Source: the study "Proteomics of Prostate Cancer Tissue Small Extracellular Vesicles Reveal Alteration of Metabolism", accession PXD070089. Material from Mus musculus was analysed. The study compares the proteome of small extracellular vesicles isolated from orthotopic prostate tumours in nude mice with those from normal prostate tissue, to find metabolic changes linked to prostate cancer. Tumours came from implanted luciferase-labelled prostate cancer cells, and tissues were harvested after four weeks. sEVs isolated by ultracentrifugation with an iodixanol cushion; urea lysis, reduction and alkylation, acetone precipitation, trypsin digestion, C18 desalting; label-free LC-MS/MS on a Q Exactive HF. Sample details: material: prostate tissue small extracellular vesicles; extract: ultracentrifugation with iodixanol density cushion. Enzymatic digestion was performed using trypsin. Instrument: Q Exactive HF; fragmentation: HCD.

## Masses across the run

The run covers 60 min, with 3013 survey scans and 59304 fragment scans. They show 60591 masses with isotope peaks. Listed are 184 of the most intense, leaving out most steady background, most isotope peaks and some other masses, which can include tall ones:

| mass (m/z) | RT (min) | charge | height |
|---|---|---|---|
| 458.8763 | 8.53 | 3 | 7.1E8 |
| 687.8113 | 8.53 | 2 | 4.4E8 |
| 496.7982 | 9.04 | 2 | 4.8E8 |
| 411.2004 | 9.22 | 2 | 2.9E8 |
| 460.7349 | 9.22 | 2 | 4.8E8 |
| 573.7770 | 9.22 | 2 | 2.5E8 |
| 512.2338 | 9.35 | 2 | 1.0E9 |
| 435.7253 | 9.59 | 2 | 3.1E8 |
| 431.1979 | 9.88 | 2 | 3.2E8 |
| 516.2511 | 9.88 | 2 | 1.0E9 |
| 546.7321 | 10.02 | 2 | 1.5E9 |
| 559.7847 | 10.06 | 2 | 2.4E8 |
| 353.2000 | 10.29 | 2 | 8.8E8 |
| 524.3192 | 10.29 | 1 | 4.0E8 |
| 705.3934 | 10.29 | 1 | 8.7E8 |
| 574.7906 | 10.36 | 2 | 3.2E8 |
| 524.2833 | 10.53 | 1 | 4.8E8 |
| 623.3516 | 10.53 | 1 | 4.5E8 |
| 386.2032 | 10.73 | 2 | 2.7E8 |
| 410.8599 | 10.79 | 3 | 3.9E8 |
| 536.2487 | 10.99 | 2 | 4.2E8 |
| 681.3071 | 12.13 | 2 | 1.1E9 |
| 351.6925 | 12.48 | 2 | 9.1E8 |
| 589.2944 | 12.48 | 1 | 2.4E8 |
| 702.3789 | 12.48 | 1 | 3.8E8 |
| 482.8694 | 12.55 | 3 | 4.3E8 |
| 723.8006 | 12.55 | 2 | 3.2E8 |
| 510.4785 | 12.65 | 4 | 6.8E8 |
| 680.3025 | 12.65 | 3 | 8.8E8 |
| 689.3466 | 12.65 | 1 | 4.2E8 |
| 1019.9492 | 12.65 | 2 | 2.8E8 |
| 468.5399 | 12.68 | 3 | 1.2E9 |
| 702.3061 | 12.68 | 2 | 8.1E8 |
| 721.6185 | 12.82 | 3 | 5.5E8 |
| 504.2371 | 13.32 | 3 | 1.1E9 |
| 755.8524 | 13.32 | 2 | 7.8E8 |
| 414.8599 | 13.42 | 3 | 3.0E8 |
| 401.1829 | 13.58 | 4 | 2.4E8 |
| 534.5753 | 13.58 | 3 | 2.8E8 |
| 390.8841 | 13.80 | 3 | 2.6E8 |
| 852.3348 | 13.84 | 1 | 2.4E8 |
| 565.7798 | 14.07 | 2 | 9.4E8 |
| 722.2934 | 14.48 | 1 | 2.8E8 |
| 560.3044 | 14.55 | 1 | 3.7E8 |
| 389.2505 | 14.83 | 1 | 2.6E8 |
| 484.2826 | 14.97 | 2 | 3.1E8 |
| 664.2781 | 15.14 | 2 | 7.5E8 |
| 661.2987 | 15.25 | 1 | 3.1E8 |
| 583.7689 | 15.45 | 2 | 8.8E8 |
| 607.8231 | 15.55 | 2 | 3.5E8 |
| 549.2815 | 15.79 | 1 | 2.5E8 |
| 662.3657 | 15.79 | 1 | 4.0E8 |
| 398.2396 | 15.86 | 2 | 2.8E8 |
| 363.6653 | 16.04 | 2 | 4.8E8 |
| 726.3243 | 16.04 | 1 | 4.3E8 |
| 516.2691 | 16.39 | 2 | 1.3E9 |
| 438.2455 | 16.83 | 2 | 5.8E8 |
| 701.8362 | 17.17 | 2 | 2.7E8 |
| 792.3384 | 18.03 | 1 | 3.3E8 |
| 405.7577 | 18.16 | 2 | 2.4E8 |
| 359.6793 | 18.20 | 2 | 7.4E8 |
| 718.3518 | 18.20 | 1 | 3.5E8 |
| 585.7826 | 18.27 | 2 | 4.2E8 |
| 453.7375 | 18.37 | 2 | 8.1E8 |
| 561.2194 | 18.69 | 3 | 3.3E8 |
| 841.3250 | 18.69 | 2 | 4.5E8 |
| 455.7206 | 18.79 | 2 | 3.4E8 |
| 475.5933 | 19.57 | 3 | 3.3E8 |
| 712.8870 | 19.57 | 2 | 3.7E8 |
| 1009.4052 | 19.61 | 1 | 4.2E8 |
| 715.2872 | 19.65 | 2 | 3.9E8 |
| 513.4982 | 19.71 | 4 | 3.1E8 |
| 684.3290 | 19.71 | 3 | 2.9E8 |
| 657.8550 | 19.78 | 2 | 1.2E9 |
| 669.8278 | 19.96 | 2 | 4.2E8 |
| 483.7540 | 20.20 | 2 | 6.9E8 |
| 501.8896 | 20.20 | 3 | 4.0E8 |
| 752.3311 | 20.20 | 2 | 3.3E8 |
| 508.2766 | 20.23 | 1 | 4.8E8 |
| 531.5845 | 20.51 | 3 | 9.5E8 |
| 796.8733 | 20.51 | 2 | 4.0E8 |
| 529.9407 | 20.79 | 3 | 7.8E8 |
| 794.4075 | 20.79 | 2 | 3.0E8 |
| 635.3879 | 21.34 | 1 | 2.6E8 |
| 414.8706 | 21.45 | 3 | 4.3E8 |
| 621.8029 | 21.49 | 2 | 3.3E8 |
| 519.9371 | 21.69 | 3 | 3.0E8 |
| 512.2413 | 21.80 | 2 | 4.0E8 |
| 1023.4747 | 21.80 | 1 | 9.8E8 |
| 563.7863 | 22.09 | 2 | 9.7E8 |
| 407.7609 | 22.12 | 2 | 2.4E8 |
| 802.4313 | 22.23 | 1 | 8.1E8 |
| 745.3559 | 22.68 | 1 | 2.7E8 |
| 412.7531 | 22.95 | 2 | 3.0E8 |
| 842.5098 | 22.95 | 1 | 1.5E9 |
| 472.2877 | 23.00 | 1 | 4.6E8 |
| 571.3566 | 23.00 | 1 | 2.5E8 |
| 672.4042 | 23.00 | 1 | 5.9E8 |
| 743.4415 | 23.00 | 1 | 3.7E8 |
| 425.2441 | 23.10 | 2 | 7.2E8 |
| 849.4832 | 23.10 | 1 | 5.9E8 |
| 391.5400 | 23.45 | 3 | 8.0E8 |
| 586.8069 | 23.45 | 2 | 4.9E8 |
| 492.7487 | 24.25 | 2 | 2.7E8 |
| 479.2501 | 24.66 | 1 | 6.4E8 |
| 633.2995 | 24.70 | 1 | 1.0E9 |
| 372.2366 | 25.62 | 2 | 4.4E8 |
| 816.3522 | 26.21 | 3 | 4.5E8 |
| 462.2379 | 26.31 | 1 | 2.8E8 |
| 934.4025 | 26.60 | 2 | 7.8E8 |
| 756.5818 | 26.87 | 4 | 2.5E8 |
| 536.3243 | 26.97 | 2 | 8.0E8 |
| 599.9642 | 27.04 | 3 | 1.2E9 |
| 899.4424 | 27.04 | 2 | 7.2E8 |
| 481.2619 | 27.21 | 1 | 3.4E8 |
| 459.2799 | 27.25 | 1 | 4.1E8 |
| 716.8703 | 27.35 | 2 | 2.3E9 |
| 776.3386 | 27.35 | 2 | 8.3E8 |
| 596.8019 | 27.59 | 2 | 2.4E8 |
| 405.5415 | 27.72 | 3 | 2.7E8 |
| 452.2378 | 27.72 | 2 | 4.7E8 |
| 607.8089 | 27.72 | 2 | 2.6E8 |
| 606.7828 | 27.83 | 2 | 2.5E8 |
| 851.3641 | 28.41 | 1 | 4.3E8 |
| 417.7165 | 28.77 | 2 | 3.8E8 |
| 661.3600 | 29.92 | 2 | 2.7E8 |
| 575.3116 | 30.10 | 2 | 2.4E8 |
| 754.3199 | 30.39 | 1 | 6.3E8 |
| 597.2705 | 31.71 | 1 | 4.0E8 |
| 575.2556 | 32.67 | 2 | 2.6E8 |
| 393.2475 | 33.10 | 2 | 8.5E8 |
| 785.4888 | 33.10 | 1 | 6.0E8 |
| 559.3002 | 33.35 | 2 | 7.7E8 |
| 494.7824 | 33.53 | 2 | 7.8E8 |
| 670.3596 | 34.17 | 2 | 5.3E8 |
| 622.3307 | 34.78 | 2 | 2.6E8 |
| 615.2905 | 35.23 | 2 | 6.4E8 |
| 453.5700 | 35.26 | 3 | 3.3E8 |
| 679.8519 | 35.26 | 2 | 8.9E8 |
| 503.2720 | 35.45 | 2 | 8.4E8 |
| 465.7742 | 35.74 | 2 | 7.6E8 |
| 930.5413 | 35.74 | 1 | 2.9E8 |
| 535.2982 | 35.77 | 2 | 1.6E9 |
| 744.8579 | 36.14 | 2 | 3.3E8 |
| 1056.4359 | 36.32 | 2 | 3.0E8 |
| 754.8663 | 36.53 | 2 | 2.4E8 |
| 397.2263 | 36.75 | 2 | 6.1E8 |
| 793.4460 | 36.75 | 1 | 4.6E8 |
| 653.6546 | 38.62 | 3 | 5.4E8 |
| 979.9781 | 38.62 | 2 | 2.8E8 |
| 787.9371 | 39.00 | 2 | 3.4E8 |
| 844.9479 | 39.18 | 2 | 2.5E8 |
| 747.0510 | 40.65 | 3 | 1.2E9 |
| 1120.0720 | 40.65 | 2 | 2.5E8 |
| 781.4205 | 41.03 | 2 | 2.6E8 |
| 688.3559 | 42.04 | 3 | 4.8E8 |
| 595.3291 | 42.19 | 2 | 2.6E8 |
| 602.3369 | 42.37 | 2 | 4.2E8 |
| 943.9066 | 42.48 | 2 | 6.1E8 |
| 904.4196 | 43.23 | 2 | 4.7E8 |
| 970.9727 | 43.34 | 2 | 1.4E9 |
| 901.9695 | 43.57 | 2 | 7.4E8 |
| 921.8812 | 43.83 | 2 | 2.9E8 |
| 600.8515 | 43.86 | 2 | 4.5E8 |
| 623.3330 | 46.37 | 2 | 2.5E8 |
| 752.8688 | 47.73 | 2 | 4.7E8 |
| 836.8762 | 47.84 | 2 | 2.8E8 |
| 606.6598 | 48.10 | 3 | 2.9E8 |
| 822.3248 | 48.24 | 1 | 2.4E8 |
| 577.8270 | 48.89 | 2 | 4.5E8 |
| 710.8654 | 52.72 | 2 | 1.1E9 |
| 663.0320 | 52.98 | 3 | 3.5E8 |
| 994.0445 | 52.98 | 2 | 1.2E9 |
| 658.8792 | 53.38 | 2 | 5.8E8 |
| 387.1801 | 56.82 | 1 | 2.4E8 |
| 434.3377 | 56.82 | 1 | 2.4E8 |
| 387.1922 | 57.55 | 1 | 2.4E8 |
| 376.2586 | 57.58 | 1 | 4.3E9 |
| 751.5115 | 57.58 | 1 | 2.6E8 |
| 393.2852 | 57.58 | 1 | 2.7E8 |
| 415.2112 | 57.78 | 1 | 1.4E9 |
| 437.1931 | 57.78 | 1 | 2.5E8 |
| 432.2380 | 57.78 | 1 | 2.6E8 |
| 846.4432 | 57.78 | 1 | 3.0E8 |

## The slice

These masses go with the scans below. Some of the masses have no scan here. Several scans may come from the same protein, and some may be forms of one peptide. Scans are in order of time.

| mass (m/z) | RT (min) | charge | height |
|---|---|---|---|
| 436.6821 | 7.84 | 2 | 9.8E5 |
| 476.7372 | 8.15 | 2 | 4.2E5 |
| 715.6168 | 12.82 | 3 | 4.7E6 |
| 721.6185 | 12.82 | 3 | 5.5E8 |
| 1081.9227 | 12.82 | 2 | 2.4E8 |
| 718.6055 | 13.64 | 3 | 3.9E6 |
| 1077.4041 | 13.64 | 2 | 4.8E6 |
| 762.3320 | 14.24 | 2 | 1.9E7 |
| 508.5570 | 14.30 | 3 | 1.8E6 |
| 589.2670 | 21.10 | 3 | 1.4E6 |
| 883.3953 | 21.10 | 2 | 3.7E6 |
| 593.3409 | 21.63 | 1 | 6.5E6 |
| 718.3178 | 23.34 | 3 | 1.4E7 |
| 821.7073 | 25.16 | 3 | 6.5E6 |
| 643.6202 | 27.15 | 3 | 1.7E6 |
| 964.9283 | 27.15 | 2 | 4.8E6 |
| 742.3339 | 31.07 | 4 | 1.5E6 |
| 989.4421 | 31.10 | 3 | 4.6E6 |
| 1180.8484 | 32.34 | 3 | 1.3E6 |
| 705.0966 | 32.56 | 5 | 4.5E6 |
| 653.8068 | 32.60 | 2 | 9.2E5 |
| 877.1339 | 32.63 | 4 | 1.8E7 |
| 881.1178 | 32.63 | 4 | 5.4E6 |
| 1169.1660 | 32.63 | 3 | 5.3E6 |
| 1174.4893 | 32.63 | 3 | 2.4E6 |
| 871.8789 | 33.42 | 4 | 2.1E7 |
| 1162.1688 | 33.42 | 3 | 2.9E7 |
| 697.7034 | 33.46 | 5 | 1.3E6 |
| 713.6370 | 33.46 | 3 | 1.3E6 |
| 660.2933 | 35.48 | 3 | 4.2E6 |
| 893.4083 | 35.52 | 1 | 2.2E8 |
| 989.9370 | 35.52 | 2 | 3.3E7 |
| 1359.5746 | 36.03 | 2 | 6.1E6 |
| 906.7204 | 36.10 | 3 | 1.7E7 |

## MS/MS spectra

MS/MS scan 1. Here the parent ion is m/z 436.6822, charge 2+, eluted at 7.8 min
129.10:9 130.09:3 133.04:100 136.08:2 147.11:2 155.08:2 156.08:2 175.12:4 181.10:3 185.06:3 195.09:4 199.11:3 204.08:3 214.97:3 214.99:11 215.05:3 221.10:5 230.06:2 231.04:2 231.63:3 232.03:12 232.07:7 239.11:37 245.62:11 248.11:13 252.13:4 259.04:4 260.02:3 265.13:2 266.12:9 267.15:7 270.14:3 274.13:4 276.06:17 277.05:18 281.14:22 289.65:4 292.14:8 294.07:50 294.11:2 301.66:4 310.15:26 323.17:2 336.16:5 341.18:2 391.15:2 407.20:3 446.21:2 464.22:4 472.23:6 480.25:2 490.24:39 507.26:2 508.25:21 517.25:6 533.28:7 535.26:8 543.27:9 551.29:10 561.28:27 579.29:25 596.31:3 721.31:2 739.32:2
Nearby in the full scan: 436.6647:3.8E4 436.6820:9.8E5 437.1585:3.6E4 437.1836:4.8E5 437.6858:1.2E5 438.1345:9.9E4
Ranking:
* HTAPTAC[+57.0215]D	99%
Ion assignments:
imm. C(cam)	133.04
internal-PT-H2O	181.10
internal-PT	199.11
internal-AC[+57.0215]-CO	204.08
b2-H2O	221.10
internal-AC[+57.0215]	232.07
b2	239.11
b5-H2O++	245.62
internal-TAP-H2O	252.13
internal-TAP	270.14
y2-H2O	276.06
b6-H2O++	281.14
b3-H2O	292.14
y2	294.07
b3	310.15
internal-APTA	341.18
b4	407.20
a5	480.25
b5-H2O	490.24
b5	508.25
a6	551.29
b6-H2O	561.28
b6	579.29
b7-H2O	721.31
b7	739.32

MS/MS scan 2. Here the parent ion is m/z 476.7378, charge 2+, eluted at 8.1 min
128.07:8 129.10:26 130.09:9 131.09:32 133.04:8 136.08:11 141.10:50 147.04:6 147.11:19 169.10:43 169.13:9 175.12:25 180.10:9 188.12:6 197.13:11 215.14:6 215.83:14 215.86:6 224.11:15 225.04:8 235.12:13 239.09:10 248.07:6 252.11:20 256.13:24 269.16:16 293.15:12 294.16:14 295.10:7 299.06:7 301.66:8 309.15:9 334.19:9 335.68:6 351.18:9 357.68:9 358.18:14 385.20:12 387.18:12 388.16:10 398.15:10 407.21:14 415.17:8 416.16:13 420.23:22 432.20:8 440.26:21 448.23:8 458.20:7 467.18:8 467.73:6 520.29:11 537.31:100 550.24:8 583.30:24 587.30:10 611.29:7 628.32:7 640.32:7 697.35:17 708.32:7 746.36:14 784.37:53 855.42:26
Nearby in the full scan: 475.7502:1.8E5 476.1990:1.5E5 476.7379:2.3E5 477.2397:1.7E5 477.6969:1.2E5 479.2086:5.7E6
Ranking:
* PASC[+57.0215]PPPAR	99%
Ion assignments:
imm. C(cam)	133.04
a2	141.10
b2	169.10
y1	175.12
internal-SC[+57.0215]	248.07
b3	256.13
y5++	269.16
a4	388.16
b4-H2O	398.15
b4	416.16
y4	440.26
precursor-H2O++	467.73
y5-NH3	520.29
y5	537.31
y6	697.35
y7	784.37
y8	855.42

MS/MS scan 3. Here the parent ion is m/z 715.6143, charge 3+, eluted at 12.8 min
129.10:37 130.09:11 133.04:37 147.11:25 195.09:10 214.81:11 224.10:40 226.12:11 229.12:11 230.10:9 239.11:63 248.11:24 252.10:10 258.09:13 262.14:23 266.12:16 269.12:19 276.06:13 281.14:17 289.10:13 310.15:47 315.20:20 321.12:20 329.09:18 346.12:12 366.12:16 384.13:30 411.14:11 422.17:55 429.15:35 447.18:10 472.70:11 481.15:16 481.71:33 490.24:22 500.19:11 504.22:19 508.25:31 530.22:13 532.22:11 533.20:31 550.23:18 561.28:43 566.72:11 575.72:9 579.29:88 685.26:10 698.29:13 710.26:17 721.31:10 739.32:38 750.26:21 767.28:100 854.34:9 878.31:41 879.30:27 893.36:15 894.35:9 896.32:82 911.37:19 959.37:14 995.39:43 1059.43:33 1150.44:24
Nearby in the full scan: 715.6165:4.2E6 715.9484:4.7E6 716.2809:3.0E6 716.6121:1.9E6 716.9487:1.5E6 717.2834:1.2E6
Ranking: no peptide assigned

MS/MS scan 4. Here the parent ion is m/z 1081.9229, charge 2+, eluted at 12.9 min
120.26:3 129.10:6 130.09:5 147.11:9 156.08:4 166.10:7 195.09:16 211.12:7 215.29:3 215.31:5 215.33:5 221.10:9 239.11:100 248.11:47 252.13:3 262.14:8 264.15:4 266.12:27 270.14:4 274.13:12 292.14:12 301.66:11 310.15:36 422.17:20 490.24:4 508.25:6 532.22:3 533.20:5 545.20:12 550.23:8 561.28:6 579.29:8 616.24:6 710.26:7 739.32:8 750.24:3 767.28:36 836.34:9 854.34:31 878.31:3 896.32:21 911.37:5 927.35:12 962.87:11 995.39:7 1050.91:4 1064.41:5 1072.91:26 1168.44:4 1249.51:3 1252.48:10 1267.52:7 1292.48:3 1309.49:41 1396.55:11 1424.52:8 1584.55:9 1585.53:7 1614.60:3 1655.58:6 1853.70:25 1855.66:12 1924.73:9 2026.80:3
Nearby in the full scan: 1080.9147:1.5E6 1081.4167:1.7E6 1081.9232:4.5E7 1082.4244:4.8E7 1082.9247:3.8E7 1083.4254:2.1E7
Compared with scan 1, the neutral mass is about 1290.48 Da heavier. Shared peaks include scan 1's b2, b3, b5, b6 and b7. Moved by the same mass: that scan's y2 to 1584.55 (y13 here).
Ranking:
* HTAPTAC[+57.0215]DGPC[+57.0215]VEGC[+57.0215]QC[+57.0215]DK	99%
Ion assignments:
y1-H2O	129.10
y1-NH3	130.09
y1	147.11
a2	211.12
b2-H2O	221.10
b2	239.11
internal-TAP-H2O	252.13
y2	262.14
internal-TAP	270.14
b3-H2O	292.14
b3	310.15
y3	422.17
b5-H2O	490.24
b5	508.25
y4-H2O	532.22
y4-NH3	533.20
internal-PTAC[+57.0215]D	545.20
y4	550.23
b6-H2O	561.28
b6	579.29
y5	710.26
b7	739.32
y6	767.28
b8-H2O	836.34
b8	854.34
y7-H2O	878.31
y7	896.32
b9	911.37
y16++	927.35
y17++	962.87
y8	995.39
precursor-H2O++	1072.91
b11	1168.44
b12-H2O	1249.51
y10	1252.48
b12	1267.52
y11-NH3	1292.48
y11	1309.49
b13	1396.55
y12	1424.52
y13	1584.55
y14	1655.58
y16	1853.70
y17	1924.73

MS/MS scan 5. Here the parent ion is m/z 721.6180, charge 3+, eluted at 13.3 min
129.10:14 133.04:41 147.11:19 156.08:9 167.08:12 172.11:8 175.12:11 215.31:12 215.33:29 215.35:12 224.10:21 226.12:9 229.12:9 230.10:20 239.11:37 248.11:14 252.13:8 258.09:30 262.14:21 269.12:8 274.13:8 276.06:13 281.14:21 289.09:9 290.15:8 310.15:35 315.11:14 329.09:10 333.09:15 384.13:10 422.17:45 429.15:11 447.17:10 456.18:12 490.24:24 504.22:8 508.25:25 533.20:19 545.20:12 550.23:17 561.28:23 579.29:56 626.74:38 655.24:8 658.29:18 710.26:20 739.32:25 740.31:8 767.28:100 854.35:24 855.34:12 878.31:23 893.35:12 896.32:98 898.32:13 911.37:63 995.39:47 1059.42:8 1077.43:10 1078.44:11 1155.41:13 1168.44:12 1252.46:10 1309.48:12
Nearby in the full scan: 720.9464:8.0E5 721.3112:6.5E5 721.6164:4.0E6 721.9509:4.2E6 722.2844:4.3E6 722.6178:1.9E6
Same neutral mass as scan 4, at another charge and at about the same time. The peaks in common include that scan's y2, y3, y4, y5, y6, y7, y8 and y10.
Ranking:
* HTAPTAC[+57.0215]DGPC[+57.0215]VEGC[+57.0215]QC[+57.0215]DK	99%
Ion assignments:
y1-H2O	129.10
imm. C(cam)	133.04
y1	147.11
internal-VE	229.12
internal-PC[+57.0215]-CO	230.10
b2	239.11
internal-PC[+57.0215]	258.09
y2	262.14
internal-C[+57.0215]D	276.06
b6-H2O++	281.14
internal-C[+57.0215]Q	289.09
b6++	290.15
b3	310.15
internal-GPC[+57.0215]	315.11
internal-C[+57.0215]DG	333.09
y3	422.17
b9++	456.18
b5-H2O	490.24
b5	508.25
y4-NH3	533.20
internal-PTAC[+57.0215]D	545.20
y4	550.23
b6-H2O	561.28
b6	579.29
y10++	626.74
y11++	655.24
y5	710.26
b7	739.32
y6	767.28
b8	854.35
y7-H2O	878.31
b9-H2O	893.35
y7	896.32
b9	911.37
y8	995.39
y9	1155.41
b11	1168.44
y10	1252.46

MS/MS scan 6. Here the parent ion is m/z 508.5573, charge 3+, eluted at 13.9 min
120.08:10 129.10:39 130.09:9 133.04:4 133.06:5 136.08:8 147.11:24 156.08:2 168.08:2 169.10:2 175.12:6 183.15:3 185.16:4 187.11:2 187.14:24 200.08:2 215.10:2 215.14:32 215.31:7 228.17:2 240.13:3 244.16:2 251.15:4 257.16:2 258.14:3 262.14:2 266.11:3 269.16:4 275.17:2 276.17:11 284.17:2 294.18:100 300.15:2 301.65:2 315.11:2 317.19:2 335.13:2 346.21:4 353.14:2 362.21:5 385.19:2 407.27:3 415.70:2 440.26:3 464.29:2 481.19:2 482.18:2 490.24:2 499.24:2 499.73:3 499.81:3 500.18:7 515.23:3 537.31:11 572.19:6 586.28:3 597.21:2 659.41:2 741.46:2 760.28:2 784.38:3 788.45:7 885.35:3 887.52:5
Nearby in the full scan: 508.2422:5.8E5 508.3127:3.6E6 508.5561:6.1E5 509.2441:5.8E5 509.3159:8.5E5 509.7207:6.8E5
Compared with scan 2, the neutral mass is about 571.19 Da heavier. Shared peaks include scan 2's y1, y4, y5, y5++ and y7.
Ranking:
* C[+57.0215]GPPC[+57.0215]PASC[+57.0215]PPPAR	75%
Ion assignments:
a1	133.04
y1	175.12
y5++	269.16
b3	315.11
y4	440.26
y5	537.31
b5	572.19
y7	784.38

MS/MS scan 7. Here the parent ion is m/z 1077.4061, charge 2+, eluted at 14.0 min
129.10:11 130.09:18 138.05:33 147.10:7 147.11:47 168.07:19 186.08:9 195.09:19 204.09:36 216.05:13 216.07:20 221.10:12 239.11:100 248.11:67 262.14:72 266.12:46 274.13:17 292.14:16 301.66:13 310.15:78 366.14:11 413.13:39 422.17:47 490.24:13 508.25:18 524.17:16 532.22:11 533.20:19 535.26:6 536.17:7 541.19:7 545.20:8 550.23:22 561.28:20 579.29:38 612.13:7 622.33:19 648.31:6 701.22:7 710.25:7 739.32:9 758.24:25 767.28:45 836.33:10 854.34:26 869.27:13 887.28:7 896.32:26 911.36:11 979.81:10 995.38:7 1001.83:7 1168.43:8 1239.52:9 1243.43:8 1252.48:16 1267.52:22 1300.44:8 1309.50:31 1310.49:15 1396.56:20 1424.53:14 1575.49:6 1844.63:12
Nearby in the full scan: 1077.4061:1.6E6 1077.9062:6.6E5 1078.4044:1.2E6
Against scan 4, this peptide measures about 9.03 Da lighter. Shared peaks include that scan's b7, b8, b9, b11, b12, b13, y1 and y2. Shifted by that mass: scan 4's y3 to 413.13, y4 to 541.19, y5 to 701.22, y6 to 758.24, y7 to 887.28.
Ranking:
* HTAPTAC[+57.0215]DGPC[+57.0215]VEGC[+57.0215]QC[+47.9847]DK	90%
Ion assignments:
y1-H2O	129.10
y1-NH3	130.09
y1	147.11
b2-H2O	221.10
b2	239.11
y2	262.14
b3-H2O	292.14
b3	310.15
y3	413.13
b5-H2O	490.24
b5	508.25
y4-NH3	524.17
y4	541.19
internal-PTAC[+57.0215]D	545.20
b6-H2O	561.28
b6	579.29
y5	701.22
b7	739.32
y6	758.24
b8-H2O	836.33
b8	854.34
y7-H2O	869.27
y7	887.28
b9	911.36
b11	1168.43
a12	1239.52
y10	1243.43
b12	1267.52
y11	1300.44
b13	1396.56
y13	1575.49
y16	1844.63

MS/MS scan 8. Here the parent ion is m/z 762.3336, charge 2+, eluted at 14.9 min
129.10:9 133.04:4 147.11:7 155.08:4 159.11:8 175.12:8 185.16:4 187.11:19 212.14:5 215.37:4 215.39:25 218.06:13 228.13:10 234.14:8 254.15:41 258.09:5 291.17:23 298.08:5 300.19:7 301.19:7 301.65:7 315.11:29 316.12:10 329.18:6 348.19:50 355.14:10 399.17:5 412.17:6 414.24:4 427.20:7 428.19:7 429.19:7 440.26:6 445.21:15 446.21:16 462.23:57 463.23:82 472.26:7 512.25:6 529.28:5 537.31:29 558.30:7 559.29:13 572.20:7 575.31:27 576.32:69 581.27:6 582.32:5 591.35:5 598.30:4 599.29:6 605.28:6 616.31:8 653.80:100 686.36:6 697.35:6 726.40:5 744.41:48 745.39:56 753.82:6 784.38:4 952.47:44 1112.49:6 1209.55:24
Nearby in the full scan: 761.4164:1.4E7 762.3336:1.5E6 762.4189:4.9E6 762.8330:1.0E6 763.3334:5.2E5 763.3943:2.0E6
Relative to scan 2, the neutral mass is about 571.19 Da heavier. Shared peaks include that scan's y1, y4, y5, y6 and y7.
Ranking:
* C[+57.0215]GPPC[+57.0215]PASC[+57.0215]PPPAR	99%
Ion assignments:
a1	133.04
y1	175.12
b2	218.06
b3	315.11
internal-PPC[+57.0215]	355.14
b4	412.17
y4	440.26
y5	537.31
b5	572.20
y11++	605.28
y12++	653.80
y6	697.35
precursor-NH3++	753.82
y7	784.38
y9	952.47
y10	1112.49
y11	1209.55

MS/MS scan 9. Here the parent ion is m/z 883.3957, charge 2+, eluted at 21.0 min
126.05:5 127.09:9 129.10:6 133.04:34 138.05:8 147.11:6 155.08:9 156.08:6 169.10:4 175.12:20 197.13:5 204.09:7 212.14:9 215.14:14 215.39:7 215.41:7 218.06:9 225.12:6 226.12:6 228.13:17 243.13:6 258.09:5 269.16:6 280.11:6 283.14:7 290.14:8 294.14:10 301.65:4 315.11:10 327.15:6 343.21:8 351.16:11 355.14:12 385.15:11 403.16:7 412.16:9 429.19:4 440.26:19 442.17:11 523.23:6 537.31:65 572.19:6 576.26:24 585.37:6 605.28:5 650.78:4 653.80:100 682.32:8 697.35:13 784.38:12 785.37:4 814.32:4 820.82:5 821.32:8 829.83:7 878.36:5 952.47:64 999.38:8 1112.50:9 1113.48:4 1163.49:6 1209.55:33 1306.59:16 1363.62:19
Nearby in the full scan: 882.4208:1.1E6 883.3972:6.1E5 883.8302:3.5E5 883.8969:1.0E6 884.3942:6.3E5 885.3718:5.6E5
Compared with scan 8, the neutral mass is about 242.12 Da heavier. The peaks in common include that scan's y5, y6, y7, y9, y10, y11, y11++ and y12++. Moved by the same mass: that scan's b5 to 814.32 (b7 here).
Ranking:
* ELC[+57.0215]GPPC[+57.0215]PASC[+57.0215]PPPAR	99%
Ion assignments:
internal-GP-CO	127.09
imm. C(cam)	133.04
internal-GP	155.08
internal-PA	169.10
y1	175.12
a2	215.14
internal-C[+57.0215]G	218.06
b2-H2O	225.12
b2	243.13
internal-PC[+57.0215]	258.09
internal-C[+57.0215]GP	315.11
y3	343.21
internal-PPC[+57.0215]	355.14
b3-H2O	385.15
b3	403.16
internal-C[+57.0215]GPP	412.16
y4	440.26
b4-H2O	442.17
internal-PPC[+57.0215]PA	523.23
y5	537.31
y11++	605.28
y12++	653.80
y13++	682.32
y6	697.35
y7	784.38
b7	814.32
y9	952.47
y10	1112.50
y11	1209.55
y12	1306.59
y13	1363.62

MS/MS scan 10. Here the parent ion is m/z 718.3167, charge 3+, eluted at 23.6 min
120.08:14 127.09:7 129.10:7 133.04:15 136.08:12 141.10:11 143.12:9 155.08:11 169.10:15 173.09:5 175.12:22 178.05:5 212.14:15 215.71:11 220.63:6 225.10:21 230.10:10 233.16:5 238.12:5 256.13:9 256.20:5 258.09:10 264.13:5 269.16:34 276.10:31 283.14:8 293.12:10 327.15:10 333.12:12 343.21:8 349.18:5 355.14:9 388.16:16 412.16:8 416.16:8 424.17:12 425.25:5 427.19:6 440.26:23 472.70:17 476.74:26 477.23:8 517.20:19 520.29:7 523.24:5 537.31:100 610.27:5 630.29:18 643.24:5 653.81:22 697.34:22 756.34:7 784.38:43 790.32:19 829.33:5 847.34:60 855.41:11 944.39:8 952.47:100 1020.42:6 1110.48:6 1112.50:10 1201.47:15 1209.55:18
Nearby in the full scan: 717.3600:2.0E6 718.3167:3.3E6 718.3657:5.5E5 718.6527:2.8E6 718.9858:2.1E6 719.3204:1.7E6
Compared with scan 9, this peptide measures about 387.15 Da heavier. The peaks in common include scan 9's y4, y5, y6, y7, y9, y10, y11 and y12++. Moved by the same mass: that scan's b2 to 630.29 (b5 here), b3 to 790.32 (b6 here), b7 to 1201.47 (b10 here).
Ranking:
* SHYELC[+57.0215]GPPC[+57.0215]PASC[+57.0215]PPPAR	99%
Ion assignments:
internal-GP-CO	127.09
imm. C(cam)	133.04
imm. Y	136.08
internal-PA-CO	141.10
internal-GP	155.08
internal-PA	169.10
y1	175.12
y4++	220.63
b2	225.10
internal-PC[+57.0215]-CO	230.10
internal-PAS-H2O	238.12
internal-PAS	256.13
internal-PC[+57.0215]	258.09
y5++	269.16
y3	343.21
y6++	349.18
internal-PPC[+57.0215]	355.14
b3	388.16
internal-C[+57.0215]GPP	412.16
internal-C[+57.0215]PAS	416.16
b7++	424.17
y4	440.26
b8++	472.70
y9++	476.74
b4	517.20
y5-NH3	520.29
y5	537.31
b5	630.29
y12++	653.81
y6	697.34
y7	784.38
b6	790.32
b7-H2O	829.33
b7	847.34
y8	855.41
b8	944.39
y9	952.47
y10	1112.50
b10	1201.47
y11	1209.55

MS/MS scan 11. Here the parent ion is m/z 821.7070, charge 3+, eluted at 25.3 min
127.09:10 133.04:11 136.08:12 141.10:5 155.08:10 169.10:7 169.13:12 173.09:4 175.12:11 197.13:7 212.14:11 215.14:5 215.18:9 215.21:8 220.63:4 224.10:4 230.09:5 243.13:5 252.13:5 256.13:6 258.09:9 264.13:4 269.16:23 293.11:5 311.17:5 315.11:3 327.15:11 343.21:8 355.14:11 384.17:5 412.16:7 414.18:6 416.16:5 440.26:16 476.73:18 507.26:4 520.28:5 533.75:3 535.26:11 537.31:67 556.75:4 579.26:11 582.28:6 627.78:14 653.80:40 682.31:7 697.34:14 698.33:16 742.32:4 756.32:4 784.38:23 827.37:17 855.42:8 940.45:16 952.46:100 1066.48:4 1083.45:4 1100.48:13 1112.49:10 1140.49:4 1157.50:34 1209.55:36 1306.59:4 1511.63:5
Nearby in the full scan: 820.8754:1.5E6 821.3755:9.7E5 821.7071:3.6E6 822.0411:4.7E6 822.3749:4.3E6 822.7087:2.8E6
Against scan 10, this peptide measures about 310.17 Da heavier. Recurring here: that scan's y6, y7, y8, y9, y9++, y10, y11 and y12++. Shifted by that mass: scan 10's b2 to 535.26 (b5 here), b3 to 698.33 (b6 here), b4 to 827.37 (b7 here), b5 to 940.45 (b8 here), b6 to 1100.48 (b9 here).
Ranking:
* PVNSHYELC[+57.0215]GPPC[+57.0215]PASC[+57.0215]PPPAR	99%
Ion assignments:
internal-GP-CO	127.09
imm. C(cam)	133.04
imm. Y	136.08
internal-PA-CO	141.10
internal-GP	155.08
internal-PA	169.10
a2	169.13
y1	175.12
b2	197.13
internal-EL-CO	215.14
y4++	220.63
internal-PC[+57.0215]-CO	230.09
internal-EL	243.13
internal-GPP	252.13
internal-PAS	256.13
internal-PC[+57.0215]	258.09
y5++	269.16
internal-YE	293.11
b3	311.17
internal-C[+57.0215]GP	315.11
y3	343.21
internal-PPC[+57.0215]	355.14
internal-C[+57.0215]GPP	412.16
b7++	414.18
internal-C[+57.0215]PAS	416.16
y4	440.26
y9++	476.73
a5	507.26
y5-NH3	520.28
b5	535.26
y5	537.31
y10++	556.75
b10++	579.26
b11++	627.78
y12++	653.80
y13++	682.31
y6	697.34
b6	698.33
b13++	756.32
y7	784.38
b7	827.37
y8	855.42
b8	940.45
y9	952.46
b9-NH3	1083.45
b9	1100.48
y10	1112.49
b10-NH3	1140.49
b10	1157.50
y11	1209.55
y12	1306.59
b13	1511.63

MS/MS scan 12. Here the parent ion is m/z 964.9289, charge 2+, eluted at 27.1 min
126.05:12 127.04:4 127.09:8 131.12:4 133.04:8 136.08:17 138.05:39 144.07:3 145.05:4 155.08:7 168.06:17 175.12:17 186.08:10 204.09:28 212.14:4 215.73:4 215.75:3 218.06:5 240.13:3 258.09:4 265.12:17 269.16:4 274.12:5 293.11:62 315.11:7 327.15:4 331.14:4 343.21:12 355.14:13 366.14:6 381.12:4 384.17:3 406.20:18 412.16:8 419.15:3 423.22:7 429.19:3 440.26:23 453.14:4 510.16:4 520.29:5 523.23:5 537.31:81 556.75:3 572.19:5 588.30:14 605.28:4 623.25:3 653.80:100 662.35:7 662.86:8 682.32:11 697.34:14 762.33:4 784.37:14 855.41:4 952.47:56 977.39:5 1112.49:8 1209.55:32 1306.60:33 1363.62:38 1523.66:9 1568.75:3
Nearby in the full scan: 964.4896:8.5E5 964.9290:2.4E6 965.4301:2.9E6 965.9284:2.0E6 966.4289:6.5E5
Compared with scan 9, the neutral mass is about 163.07 Da heavier. The peaks in common include scan 9's y9, y10, y11, y11++, y12, y12++, y13 and y13++. Shifted by that mass: that scan's b2 to 406.20 (b3 here), b7 to 977.39 (b8 here).
Ranking:
* YELC[+57.0215]GPPC[+57.0215]PASC[+57.0215]PPPAR	99%
Ion assignments:
internal-GP-CO	127.09
imm. C(cam)	133.04
imm. Y	136.08
internal-GP	155.08
y1	175.12
internal-C[+57.0215]G	218.06
internal-PC[+57.0215]	258.09
a2	265.12
internal-LC[+57.0215]	274.12
b2	293.11
internal-C[+57.0215]GP	315.11
internal-LC[+57.0215]G	331.14
y3	343.21
internal-PPC[+57.0215]	355.14
b3	406.20
internal-C[+57.0215]GPP	412.16
y4	440.26
y5-NH3	520.29
internal-PPC[+57.0215]PA	523.23
y5	537.31
y10++	556.75
y11++	605.28
b5	623.25
y12++	653.80
y13++	682.32
y6	697.34
y14++	762.33
y7	784.37
y8	855.41
y9	952.47
b8	977.39
y10	1112.49
y11	1209.55
y12	1306.60
y13	1363.62
y14	1523.66

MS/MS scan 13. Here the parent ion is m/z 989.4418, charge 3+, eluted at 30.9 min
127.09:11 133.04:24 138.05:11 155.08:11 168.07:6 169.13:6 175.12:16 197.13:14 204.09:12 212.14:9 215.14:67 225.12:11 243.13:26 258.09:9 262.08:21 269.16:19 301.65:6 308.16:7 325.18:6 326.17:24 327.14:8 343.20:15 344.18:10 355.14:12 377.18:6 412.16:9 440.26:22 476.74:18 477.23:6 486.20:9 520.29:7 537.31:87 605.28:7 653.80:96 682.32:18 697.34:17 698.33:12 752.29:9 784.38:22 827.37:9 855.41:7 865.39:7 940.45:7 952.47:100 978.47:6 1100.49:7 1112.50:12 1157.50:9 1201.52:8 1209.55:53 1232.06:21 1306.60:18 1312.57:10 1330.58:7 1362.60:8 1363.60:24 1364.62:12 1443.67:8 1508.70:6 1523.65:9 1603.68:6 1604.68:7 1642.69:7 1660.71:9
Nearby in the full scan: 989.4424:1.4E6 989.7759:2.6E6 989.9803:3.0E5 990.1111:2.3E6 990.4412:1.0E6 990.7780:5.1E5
Compared with scan 11, the neutral mass is about 503.20 Da heavier. The peaks in common include that scan's y8, y9, y9++, y10, y11, y12, y12++ and y13++. Moved by the same mass: scan 11's b6 to 1201.52 (b10 here), b7 to 1330.58 (b11 here), b8 to 1443.67 (b12 here), b9 to 1603.68 (b13 here), b10 to 1660.71 (b14 here).
Ranking:
* EITC[+57.0215]PVNSHYELC[+57.0215]GPPC[+57.0215]PASC[+57.0215]PPPAR	99%
Ion assignments:
internal-GP-CO	127.09
imm. C(cam)	133.04
internal-GP	155.08
internal-PV-CO	169.13
y1	175.12
internal-PV	197.13
a2	215.14
b2-H2O	225.12
b2	243.13
internal-C[+57.0215]P	258.09
internal-TC[+57.0215]	262.08
y5++	269.16
b3-H2O	326.17
y3	343.20
b3	344.18
internal-PPC[+57.0215]	355.14
internal-C[+57.0215]GPP	412.16
y4	440.26
y9++	476.74
b4-H2O	486.20
y5-NH3	520.29
y5	537.31
y11++	605.28
y12++	653.80
y13++	682.32
y6	697.34
y7	784.38
y8	855.41
y9	952.47
y10	1112.50
b10	1201.52
y11	1209.55
y22++	1232.06
y12	1306.60
b23++	1312.57
b11	1330.58
y24++	1362.60
y13	1363.60
b12	1443.67
y14	1523.65
b13	1603.68
b13 isotope	1604.68
b14-H2O	1642.69
b14	1660.71

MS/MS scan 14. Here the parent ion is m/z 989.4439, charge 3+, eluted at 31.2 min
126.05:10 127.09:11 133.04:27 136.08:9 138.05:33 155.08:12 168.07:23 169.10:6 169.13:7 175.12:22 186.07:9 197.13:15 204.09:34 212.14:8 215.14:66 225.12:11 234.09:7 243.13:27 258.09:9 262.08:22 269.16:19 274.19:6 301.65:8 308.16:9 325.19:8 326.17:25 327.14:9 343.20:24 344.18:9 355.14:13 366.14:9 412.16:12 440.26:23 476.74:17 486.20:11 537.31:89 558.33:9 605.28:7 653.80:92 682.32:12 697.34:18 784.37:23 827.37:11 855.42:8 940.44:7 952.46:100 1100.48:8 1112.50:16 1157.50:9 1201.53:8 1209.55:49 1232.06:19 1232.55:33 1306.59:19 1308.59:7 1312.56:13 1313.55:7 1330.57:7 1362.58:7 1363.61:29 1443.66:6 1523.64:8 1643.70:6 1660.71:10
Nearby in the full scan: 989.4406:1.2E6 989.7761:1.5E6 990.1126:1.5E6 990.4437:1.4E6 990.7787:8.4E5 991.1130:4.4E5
Same precursor as scan 13 and at about the same time. Shared peaks include scan 13's y11++, y12, y12++, y13, y13++, y14, y22++ and y24++.
Ranking:
* EITC[+57.0215]PVNSHYELC[+57.0215]GPPC[+57.0215]PASC[+57.0215]PPPAR	99%
Ion assignments:
internal-GP-CO	127.09
imm. C(cam)	133.04
imm. Y	136.08
internal-GP	155.08
internal-PA	169.10
internal-PV-CO	169.13
y1	175.12
internal-PV	197.13
a2	215.14
b2-H2O	225.12
internal-TC[+57.0215]-CO	234.09
b2	243.13
internal-C[+57.0215]P	258.09
internal-TC[+57.0215]	262.08
y5++	269.16
b3-H2O	326.17
b3	344.18
internal-PPC[+57.0215]	355.14
internal-C[+57.0215]GPP	412.16
y4	440.26
y9++	476.74
b4-H2O	486.20
y5	537.31
y11++	605.28
y12++	653.80
y13++	682.32
y6	697.34
y7	784.37
y8	855.42
y9	952.46
y10	1112.50
b10	1201.53
y11	1209.55
y22++	1232.06
y22++ isotope	1232.55
y12	1306.59
b23++	1312.56
b11-NH3	1313.55
b11	1330.57
y24++	1362.58
y13	1363.61
b12	1443.66
y14	1523.64
b14	1660.71

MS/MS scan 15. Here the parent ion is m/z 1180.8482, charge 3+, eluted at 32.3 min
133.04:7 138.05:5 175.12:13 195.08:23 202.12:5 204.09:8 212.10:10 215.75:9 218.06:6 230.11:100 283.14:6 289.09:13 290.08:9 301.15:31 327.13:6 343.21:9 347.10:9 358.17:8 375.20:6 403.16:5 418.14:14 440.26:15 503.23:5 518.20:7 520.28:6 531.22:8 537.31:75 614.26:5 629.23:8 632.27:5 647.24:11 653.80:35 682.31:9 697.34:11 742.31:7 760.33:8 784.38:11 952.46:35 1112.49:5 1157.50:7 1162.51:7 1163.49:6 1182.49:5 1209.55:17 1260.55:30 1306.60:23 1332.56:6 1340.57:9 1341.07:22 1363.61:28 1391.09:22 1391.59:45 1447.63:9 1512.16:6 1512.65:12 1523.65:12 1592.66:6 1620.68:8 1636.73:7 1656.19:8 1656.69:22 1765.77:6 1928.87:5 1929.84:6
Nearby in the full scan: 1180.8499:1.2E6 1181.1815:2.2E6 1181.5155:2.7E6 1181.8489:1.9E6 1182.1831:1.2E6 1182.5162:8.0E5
Relative to scan 14, the neutral mass is about 574.21 Da heavier. The peaks in common include that scan's y9, y10, y11, y12, y12++, y13, y13++ and y14.
Ranking:
* TQAGC[+57.0215]EITC[+57.0215]PVNSH[+57.0215]YELC[+57.0215]GPPC[+57.0215]PASC[+57.0215]PPPAR	65%
Ion assignments:
imm. C(cam)	133.04
y1	175.12
a2	202.12
b2-H2O	212.10
internal-GC[+57.0215]	218.06
b2	230.11
b3-H2O	283.14
internal-AGC[+57.0215]	289.09
internal-C[+57.0215]E	290.08
b3	301.15
y3	343.21
internal-GC[+57.0215]E	347.10
b4	358.17
internal-C[+57.0215]EI	403.16
internal-AGC[+57.0215]E	418.14
y4	440.26
b5	518.20
y5-NH3	520.28
y5	537.31
b6-H2O	629.23
b6	647.24
y12++	653.80
y13++	682.31
y6	697.34
b7-H2O	742.31
b7	760.33
y7	784.38
y9	952.46
y10	1112.49
y11	1209.55
y22++	1260.55
y12	1306.60
y23++	1340.57
y23++ isotope	1341.07
y13	1363.61
y24++	1391.09
y24++ isotope	1391.59
y25++	1447.63
y26++	1512.16
y26++ isotope	1512.65
y14	1523.65
y28++	1620.68
y15	1636.73
y16	1765.77

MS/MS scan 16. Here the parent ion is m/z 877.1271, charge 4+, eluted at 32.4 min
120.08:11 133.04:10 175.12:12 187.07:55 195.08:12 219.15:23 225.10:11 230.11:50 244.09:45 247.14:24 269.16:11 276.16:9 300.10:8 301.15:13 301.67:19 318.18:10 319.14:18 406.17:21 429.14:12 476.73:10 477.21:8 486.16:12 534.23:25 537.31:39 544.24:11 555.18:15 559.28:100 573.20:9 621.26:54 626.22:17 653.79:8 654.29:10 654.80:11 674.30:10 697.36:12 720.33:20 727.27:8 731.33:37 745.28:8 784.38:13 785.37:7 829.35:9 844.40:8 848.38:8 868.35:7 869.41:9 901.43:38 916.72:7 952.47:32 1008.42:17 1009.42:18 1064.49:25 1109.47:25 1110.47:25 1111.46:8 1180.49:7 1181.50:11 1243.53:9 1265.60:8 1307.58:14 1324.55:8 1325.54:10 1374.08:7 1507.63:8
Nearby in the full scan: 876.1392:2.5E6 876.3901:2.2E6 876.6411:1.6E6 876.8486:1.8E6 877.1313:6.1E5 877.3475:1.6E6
Ranking:
* TQAGC[+57.0215]EITC[+57.0215]PVNSHYELC[+57.0215]GPPC[+57.0215]PASC[+57.0215]PPPAR plus a sodium ion in place of a proton (+21.982 Da), site not determined	40%
Ion assignments:
imm. C(cam)	133.04
y1	175.12
b2	230.11
y5++	269.16
b3	301.15
y9++	476.73
y5	537.31
y7	784.38
y9	952.47

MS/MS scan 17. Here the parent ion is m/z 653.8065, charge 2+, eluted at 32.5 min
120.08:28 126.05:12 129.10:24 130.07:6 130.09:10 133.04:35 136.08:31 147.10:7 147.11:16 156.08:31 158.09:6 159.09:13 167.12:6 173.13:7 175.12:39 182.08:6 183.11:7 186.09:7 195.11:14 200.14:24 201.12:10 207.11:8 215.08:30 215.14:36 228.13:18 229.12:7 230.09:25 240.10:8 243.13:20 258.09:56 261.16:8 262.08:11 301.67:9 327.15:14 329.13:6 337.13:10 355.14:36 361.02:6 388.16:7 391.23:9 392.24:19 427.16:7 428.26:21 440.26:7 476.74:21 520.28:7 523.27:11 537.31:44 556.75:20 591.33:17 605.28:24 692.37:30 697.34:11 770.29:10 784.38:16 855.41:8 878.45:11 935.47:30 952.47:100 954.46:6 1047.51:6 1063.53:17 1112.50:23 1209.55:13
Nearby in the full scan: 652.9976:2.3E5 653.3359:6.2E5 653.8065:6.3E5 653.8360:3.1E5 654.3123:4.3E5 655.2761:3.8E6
Against scan 8, the neutral mass is about 217.05 Da lighter. Shared peaks include scan 8's y4, y5, y6, y7, y9, y10, y11 and y11++. Moved by the same mass: that scan's b4 to 195.11 (b2 here), b5 to 355.14 (b3 here).
Ranking:
* PPC[+57.0215]PASC[+57.0215]PPPAR	99%
Ion assignments:
imm. C(cam)	133.04
y1-NH3	158.09
a2	167.12
y1	175.12
b2	195.11
a3	327.15
internal-C[+57.0215]PA	329.13
b3-H2O	337.13
b3	355.14
y4	440.26
y9++	476.74
y5-NH3	520.28
y5	537.31
y10++	556.75
y11++	605.28
y6	697.34
b7	770.29
y7	784.38
y8	855.41
y9	952.47
y10	1112.50
y11	1209.55

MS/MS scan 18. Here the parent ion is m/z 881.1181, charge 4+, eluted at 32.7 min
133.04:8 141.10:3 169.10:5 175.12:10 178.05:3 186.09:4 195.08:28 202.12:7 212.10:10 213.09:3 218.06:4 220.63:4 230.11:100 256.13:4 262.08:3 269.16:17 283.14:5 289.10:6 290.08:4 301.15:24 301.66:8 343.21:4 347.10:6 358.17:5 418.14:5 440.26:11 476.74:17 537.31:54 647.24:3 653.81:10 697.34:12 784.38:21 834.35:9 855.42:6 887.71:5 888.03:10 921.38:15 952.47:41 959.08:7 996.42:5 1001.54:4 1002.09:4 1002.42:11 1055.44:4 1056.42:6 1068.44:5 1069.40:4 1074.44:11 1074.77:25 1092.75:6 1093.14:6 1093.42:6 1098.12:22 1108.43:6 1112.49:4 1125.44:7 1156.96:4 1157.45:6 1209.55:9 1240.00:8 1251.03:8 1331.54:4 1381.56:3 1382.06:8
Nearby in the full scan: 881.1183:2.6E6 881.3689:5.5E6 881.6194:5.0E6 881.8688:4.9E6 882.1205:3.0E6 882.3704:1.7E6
Relative to scan 14, the neutral mass is about 555.13 Da heavier. Recurring here: that scan's y6, y7, y8, y9, y9++, y10, y11 and y12++.
Ranking:
* TQAGC[+57.0215]EITC[+57.0215]PVNSHYELC[+57.0215]GPPC[+57.0215]PASC[+57.0215]PPPAR, carrying a calcium ion in place of two protons (+37.947 Da) at an undetermined site	90%
Ion assignments:
imm. C(cam)	133.04
internal-PA-CO	141.10
internal-PA	169.10
y1	175.12
a2	202.12
b2-H2O	212.10
b2-NH3	213.09
internal-GC[+57.0215]	218.06
y4++	220.63
b2	230.11
internal-PAS	256.13
internal-TC[+57.0215]	262.08
y5++	269.16
b3-H2O	283.14
internal-AGC[+57.0215]	289.10
internal-C[+57.0215]E	290.08
b3	301.15
y3	343.21
internal-GC[+57.0215]E	347.10
b4	358.17
internal-AGC[+57.0215]E	418.14
y4	440.26
y9++	476.74
y5	537.31
b6	647.24
y12++	653.81
y6	697.34
y7	784.38
y22+++	834.35
y8	855.42
y24+++	921.38
y9	952.47
y25+++	959.08
y26+++	1002.09
y27+++	1055.44
y28+++	1074.44
y28+++ isotope	1074.77
y29+++	1098.12
b19++	1108.43
y10	1112.49
b20++	1156.96
y11	1209.55
y22++	1251.03
y24++	1381.56
y24++ isotope	1382.06

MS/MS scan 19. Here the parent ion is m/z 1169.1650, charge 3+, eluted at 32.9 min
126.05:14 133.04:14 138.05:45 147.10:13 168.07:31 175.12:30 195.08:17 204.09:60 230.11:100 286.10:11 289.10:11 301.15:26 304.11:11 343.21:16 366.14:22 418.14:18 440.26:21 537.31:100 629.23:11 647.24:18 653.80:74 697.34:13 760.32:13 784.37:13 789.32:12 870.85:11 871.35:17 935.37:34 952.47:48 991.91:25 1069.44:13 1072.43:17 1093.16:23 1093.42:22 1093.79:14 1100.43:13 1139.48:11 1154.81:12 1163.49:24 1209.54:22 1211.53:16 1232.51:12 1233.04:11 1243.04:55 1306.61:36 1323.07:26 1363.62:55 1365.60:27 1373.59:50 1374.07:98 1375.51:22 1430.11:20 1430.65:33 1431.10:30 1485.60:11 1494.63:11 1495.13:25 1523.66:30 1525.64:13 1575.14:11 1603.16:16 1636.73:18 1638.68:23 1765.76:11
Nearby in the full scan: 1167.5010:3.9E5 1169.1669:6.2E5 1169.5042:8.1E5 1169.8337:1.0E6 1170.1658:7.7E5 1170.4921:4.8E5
Ranking: unknown

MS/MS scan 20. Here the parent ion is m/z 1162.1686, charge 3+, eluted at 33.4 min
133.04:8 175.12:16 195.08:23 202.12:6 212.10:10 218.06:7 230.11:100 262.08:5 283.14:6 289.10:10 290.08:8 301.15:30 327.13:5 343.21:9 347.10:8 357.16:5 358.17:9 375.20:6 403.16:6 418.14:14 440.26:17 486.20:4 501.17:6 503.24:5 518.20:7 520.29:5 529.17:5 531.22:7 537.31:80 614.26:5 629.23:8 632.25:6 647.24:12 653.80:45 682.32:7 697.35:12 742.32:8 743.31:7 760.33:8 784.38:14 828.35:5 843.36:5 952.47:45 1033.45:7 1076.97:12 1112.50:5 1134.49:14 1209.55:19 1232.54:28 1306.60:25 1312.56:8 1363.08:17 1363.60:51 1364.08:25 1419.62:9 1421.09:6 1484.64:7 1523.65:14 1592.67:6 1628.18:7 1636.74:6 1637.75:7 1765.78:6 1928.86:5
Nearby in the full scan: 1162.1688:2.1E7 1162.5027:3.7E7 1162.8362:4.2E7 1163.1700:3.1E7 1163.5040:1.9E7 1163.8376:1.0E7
Compared with scan 18, the neutral mass is about 36.96 Da lighter. Recurring here: that scan's y4, y5, y6, y7, y9, y10, y11 and y12++. Shifted by that mass, divided by the ion's charge: that scan's y22++ to 1232.54, y24++ to 1363.08.
Ranking:
* TQAGC[+57.0215]EITC[+57.0215]PVN[+0.9840]SHYELC[+57.0215]GPPC[+57.0215]PASC[+57.0215]PPPAR	98%
Ion assignments:
imm. C(cam)	133.04
y1	175.12
a2	202.12
b2-H2O	212.10
internal-GC[+57.0215]	218.06
b2	230.11
internal-TC[+57.0215]	262.08
b3-H2O	283.14
internal-AGC[+57.0215]	289.10
internal-C[+57.0215]E	290.08
b3	301.15
y3	343.21
internal-GC[+57.0215]E	347.10
internal-C[+57.0215]PV	357.16
b4	358.17
internal-C[+57.0215]EI	403.16
internal-AGC[+57.0215]E	418.14
y4	440.26
b5-NH3	501.17
b5	518.20
y5-NH3	520.29
y5	537.31
b6-H2O	629.23
b6	647.24
y12++	653.80
y13++	682.32
y6	697.35
b7-H2O	742.32
b7-NH3	743.31
b7	760.33
y7	784.38
b8-H2O	843.36
y9	952.47
y18++	1033.45
y19++	1076.97
y10	1112.50
y20++	1134.49
y11	1209.55
y22++	1232.54
y12	1306.60
y23++	1312.56
y24++	1363.08
y25++	1419.62
y14	1523.65
y28++	1592.67
y29++	1628.18
y15	1636.74
y15 isotope	1637.75
y16	1765.78
y17	1928.86

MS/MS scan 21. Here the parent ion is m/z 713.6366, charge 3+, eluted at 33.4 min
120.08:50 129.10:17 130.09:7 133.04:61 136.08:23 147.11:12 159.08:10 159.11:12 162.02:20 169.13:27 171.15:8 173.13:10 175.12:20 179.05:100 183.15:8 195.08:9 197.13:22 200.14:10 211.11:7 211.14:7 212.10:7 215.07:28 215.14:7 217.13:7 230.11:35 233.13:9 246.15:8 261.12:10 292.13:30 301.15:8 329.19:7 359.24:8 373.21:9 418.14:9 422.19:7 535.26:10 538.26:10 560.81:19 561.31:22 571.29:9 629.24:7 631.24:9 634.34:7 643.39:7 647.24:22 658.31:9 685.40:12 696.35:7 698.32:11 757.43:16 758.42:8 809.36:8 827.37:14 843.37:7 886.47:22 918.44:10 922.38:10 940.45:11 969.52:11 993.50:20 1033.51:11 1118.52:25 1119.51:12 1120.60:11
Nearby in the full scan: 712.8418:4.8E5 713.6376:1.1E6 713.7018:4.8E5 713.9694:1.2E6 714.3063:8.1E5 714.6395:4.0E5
Compared with scan 20, the neutral mass is about 1345.60 Da lighter. The peaks in common include scan 20's b2, b3 and b6.
Ranking:
* TQAGC[+57.0215]EITC[+57.0215]PVNSHYELC[+57.0215]	90%
Ion assignments:
imm. C(cam)	133.04
imm. Y	136.08
y1	179.05
b2-H2O	212.10
b2	230.11
y2	292.13
b3	301.15
internal-AGC[+57.0215]E	418.14
internal-PVNSH	535.26
b6-H2O	629.24
y10-NH3++	631.24
b6	647.24
internal-PVNSHY	698.32
b8-H2O	843.37

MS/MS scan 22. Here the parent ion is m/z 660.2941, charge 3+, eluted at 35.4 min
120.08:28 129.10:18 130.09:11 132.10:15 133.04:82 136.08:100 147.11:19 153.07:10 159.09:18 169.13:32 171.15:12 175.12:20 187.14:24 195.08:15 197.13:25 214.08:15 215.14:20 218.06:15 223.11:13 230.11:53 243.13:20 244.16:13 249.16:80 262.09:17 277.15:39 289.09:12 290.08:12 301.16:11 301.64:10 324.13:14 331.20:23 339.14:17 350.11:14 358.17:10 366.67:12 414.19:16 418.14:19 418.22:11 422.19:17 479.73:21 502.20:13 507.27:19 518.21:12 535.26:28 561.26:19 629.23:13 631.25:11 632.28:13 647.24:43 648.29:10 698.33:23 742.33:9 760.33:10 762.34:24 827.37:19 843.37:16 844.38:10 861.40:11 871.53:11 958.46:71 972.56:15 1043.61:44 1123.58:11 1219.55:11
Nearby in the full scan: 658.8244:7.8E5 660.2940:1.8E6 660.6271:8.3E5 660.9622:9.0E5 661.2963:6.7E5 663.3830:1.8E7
Against scan 21, the neutral mass is about 160.03 Da lighter. Shared peaks include scan 21's b2 and b6. Shifted by that mass: that scan's y2 to 132.10 (y1 here).
Ranking:
* TQAGC[+57.0215]EITC[+57.0215]PVNSHYEL	99%
Ion assignments:
y1	132.10
imm. C(cam)	133.04
imm. Y	136.08
b2	230.11
y2-H2O	243.13
internal-AGC[+57.0215]	289.09
internal-NSH	339.14
b4	358.17
internal-AGC[+57.0215]E	418.14
y8++	479.73
internal-NSHY	502.20
b5	518.21
internal-PVNSH	535.26
y4	561.26
b6-H2O	629.23
b6	647.24
internal-PVNSHY	698.33
b7	760.33
y6	762.34
b8-H2O	843.37
y7-NH3	844.38
y7	861.40
y8	958.46
y10	1219.55

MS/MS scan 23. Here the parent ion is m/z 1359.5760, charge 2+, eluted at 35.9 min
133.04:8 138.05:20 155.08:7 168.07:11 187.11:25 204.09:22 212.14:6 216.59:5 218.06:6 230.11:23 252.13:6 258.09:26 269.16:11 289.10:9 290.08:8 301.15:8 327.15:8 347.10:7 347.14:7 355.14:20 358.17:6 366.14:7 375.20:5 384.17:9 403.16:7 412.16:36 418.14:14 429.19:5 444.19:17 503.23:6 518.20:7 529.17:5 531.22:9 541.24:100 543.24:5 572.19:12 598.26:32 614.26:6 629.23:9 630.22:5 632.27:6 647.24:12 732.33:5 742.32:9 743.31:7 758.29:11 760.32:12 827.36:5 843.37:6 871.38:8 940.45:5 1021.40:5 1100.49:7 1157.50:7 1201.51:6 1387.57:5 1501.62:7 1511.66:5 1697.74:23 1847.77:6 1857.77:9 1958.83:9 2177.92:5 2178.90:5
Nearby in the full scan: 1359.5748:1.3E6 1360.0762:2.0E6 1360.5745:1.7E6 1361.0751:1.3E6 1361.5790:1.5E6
Against scan 21, this peptide measures about 579.25 Da heavier. Shared peaks include that scan's b2, b3 and b6. Moved by the same mass: that scan's y1 to 758.29 (y7 here), y2 to 871.38 (y8 here).
Ranking:
* TQAGC[+57.0215]EITC[+57.0215]PVNSHYELC[+57.0215]GPPC[+57.0215]PA	99%
Ion assignments:
imm. C(cam)	133.04
internal-GP	155.08
y2	187.11
internal-GC[+57.0215]	218.06
b2	230.11
internal-GPP	252.13
internal-C[+57.0215]P	258.09
internal-AGC[+57.0215]	289.10
internal-C[+57.0215]E	290.08
b3	301.15
y3	347.14
internal-PPC[+57.0215]	355.14
b4	358.17
internal-C[+57.0215]EI	403.16
internal-C[+57.0215]GPP	412.16
internal-AGC[+57.0215]E	418.14
y4	444.19
b5	518.20
y5	541.24
y6	598.26
b6-H2O	629.23
b6-NH3	630.22
b6	647.24
a7	732.33
b7-H2O	742.32
b7-NH3	743.31
y7	758.29
b7	760.32
b8-H2O	843.37
y8	871.38
b9	1021.40
y12	1387.57
y13	1501.62
y15	1697.74
b16	1847.77
y16	1857.77
y17	1958.83
b19	2177.92

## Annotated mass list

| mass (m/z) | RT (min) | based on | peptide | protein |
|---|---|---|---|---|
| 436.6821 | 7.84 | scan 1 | HTAPTAC[+57.0215]D | Fcgbpl1 |
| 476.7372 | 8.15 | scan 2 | PASC[+57.0215]PPPAR | Fcgbpl1 |
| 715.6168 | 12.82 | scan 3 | unassigned | - |
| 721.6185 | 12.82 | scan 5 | HTAPTAC[+57.0215]DGPC[+57.0215]VEGC[+57.0215]QC[+57.0215]DK | Fcgbpl1 |
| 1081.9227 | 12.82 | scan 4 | HTAPTAC[+57.0215]DGPC[+57.0215]VEGC[+57.0215]QC[+57.0215]DK | Fcgbpl1 |
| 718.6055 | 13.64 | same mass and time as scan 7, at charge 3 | HTAPTAC[+57.0215]DGPC[+57.0215]VEGC[+57.0215]QC[+47.9847]DK | Fcgbpl1 |
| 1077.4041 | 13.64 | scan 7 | HTAPTAC[+57.0215]DGPC[+57.0215]VEGC[+57.0215]QC[+47.9847]DK | Fcgbpl1 |
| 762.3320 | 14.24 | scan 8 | C[+57.0215]GPPC[+57.0215]PASC[+57.0215]PPPAR | Fcgbpl1 |
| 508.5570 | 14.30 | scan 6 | C[+57.0215]GPPC[+57.0215]PASC[+57.0215]PPPAR (uncertain) | Fcgbpl1, if the peptide is right |
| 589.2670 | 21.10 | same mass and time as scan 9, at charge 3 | ELC[+57.0215]GPPC[+57.0215]PASC[+57.0215]PPPAR | Fcgbpl1 |
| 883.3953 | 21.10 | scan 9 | ELC[+57.0215]GPPC[+57.0215]PASC[+57.0215]PPPAR | Fcgbpl1 |
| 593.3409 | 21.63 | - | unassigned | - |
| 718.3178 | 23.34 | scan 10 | SHYELC[+57.0215]GPPC[+57.0215]PASC[+57.0215]PPPAR | Fcgbpl1 |
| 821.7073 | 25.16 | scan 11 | PVNSHYELC[+57.0215]GPPC[+57.0215]PASC[+57.0215]PPPAR | Fcgbpl1 |
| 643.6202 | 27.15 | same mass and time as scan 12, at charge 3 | YELC[+57.0215]GPPC[+57.0215]PASC[+57.0215]PPPAR | Fcgbpl1 |
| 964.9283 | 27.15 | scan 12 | YELC[+57.0215]GPPC[+57.0215]PASC[+57.0215]PPPAR | Fcgbpl1 |
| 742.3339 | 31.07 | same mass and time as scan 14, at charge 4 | EITC[+57.0215]PVNSHYELC[+57.0215]GPPC[+57.0215]PASC[+57.0215]PPPAR | Fcgbpl1 |
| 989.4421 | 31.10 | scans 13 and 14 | EITC[+57.0215]PVNSHYELC[+57.0215]GPPC[+57.0215]PASC[+57.0215]PPPAR | Fcgbpl1 |
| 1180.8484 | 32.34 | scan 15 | TQAGC[+57.0215]EITC[+57.0215]PVNSH[+57.0215]YELC[+57.0215]GPPC[+57.0215]PASC[+57.0215]PPPAR (uncertain) | Fcgbpl1, if the peptide is right |
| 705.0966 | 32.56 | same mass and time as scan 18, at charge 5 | TQAGC[+57.0215]EITC[+57.0215]PVNSHYELC[+57.0215]GPPC[+57.0215]PASC[+57.0215]PPPAR with a calcium ion in place of two protons (+37.947 Da); the site is not settled | Fcgbpl1 |
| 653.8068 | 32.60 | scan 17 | PPC[+57.0215]PASC[+57.0215]PPPAR | Fcgbpl1 |
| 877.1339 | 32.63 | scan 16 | TQAGC[+57.0215]EITC[+57.0215]PVNSHYELC[+57.0215]GPPC[+57.0215]PASC[+57.0215]PPPAR with a sodium ion in place of a proton (+21.982 Da) (unlocalised) (only a guess) | Fcgbpl1, if the peptide is right |
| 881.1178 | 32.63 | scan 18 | TQAGC[+57.0215]EITC[+57.0215]PVNSHYELC[+57.0215]GPPC[+57.0215]PASC[+57.0215]PPPAR + a calcium ion in place of two protons (+37.947 Da) (site open) | Fcgbpl1 |
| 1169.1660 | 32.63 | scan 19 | unassigned | - |
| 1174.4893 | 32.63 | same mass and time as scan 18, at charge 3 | TQAGC[+57.0215]EITC[+57.0215]PVNSHYELC[+57.0215]GPPC[+57.0215]PASC[+57.0215]PPPAR with a calcium ion in place of two protons (+37.947 Da) (unlocalised) | Fcgbpl1 |
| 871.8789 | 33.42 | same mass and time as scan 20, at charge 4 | TQAGC[+57.0215]EITC[+57.0215]PVN[+0.9840]SHYELC[+57.0215]GPPC[+57.0215]PASC[+57.0215]PPPAR | Fcgbpl1 |
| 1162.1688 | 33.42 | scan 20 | TQAGC[+57.0215]EITC[+57.0215]PVN[+0.9840]SHYELC[+57.0215]GPPC[+57.0215]PASC[+57.0215]PPPAR | Fcgbpl1 |
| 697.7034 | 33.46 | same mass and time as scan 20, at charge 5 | TQAGC[+57.0215]EITC[+57.0215]PVN[+0.9840]SHYELC[+57.0215]GPPC[+57.0215]PASC[+57.0215]PPPAR | Fcgbpl1 |
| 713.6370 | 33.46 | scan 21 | TQAGC[+57.0215]EITC[+57.0215]PVNSHYELC[+57.0215] | Fcgbpl1 |
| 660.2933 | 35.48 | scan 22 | TQAGC[+57.0215]EITC[+57.0215]PVNSHYEL | Fcgbpl1 |
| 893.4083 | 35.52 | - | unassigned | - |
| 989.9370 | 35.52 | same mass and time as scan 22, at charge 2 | TQAGC[+57.0215]EITC[+57.0215]PVNSHYEL | Fcgbpl1 |
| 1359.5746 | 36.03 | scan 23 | TQAGC[+57.0215]EITC[+57.0215]PVNSHYELC[+57.0215]GPPC[+57.0215]PA | Fcgbpl1 |
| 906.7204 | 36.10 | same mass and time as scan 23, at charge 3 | TQAGC[+57.0215]EITC[+57.0215]PVNSHYELC[+57.0215]GPPC[+57.0215]PA | Fcgbpl1 |

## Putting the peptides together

- Scans 1, 2, 4, 5, 7, 8, 9, 10, 11, 12, 13, 14, 17, 18, 20, 21, 22 and 23: 14 peptides of Mucin-2 (Fcgbpl1, E9PVG8). These scans cover residues 1521-1570 of its 2581 residues. Scans 6, 15 and 16 may belong here too.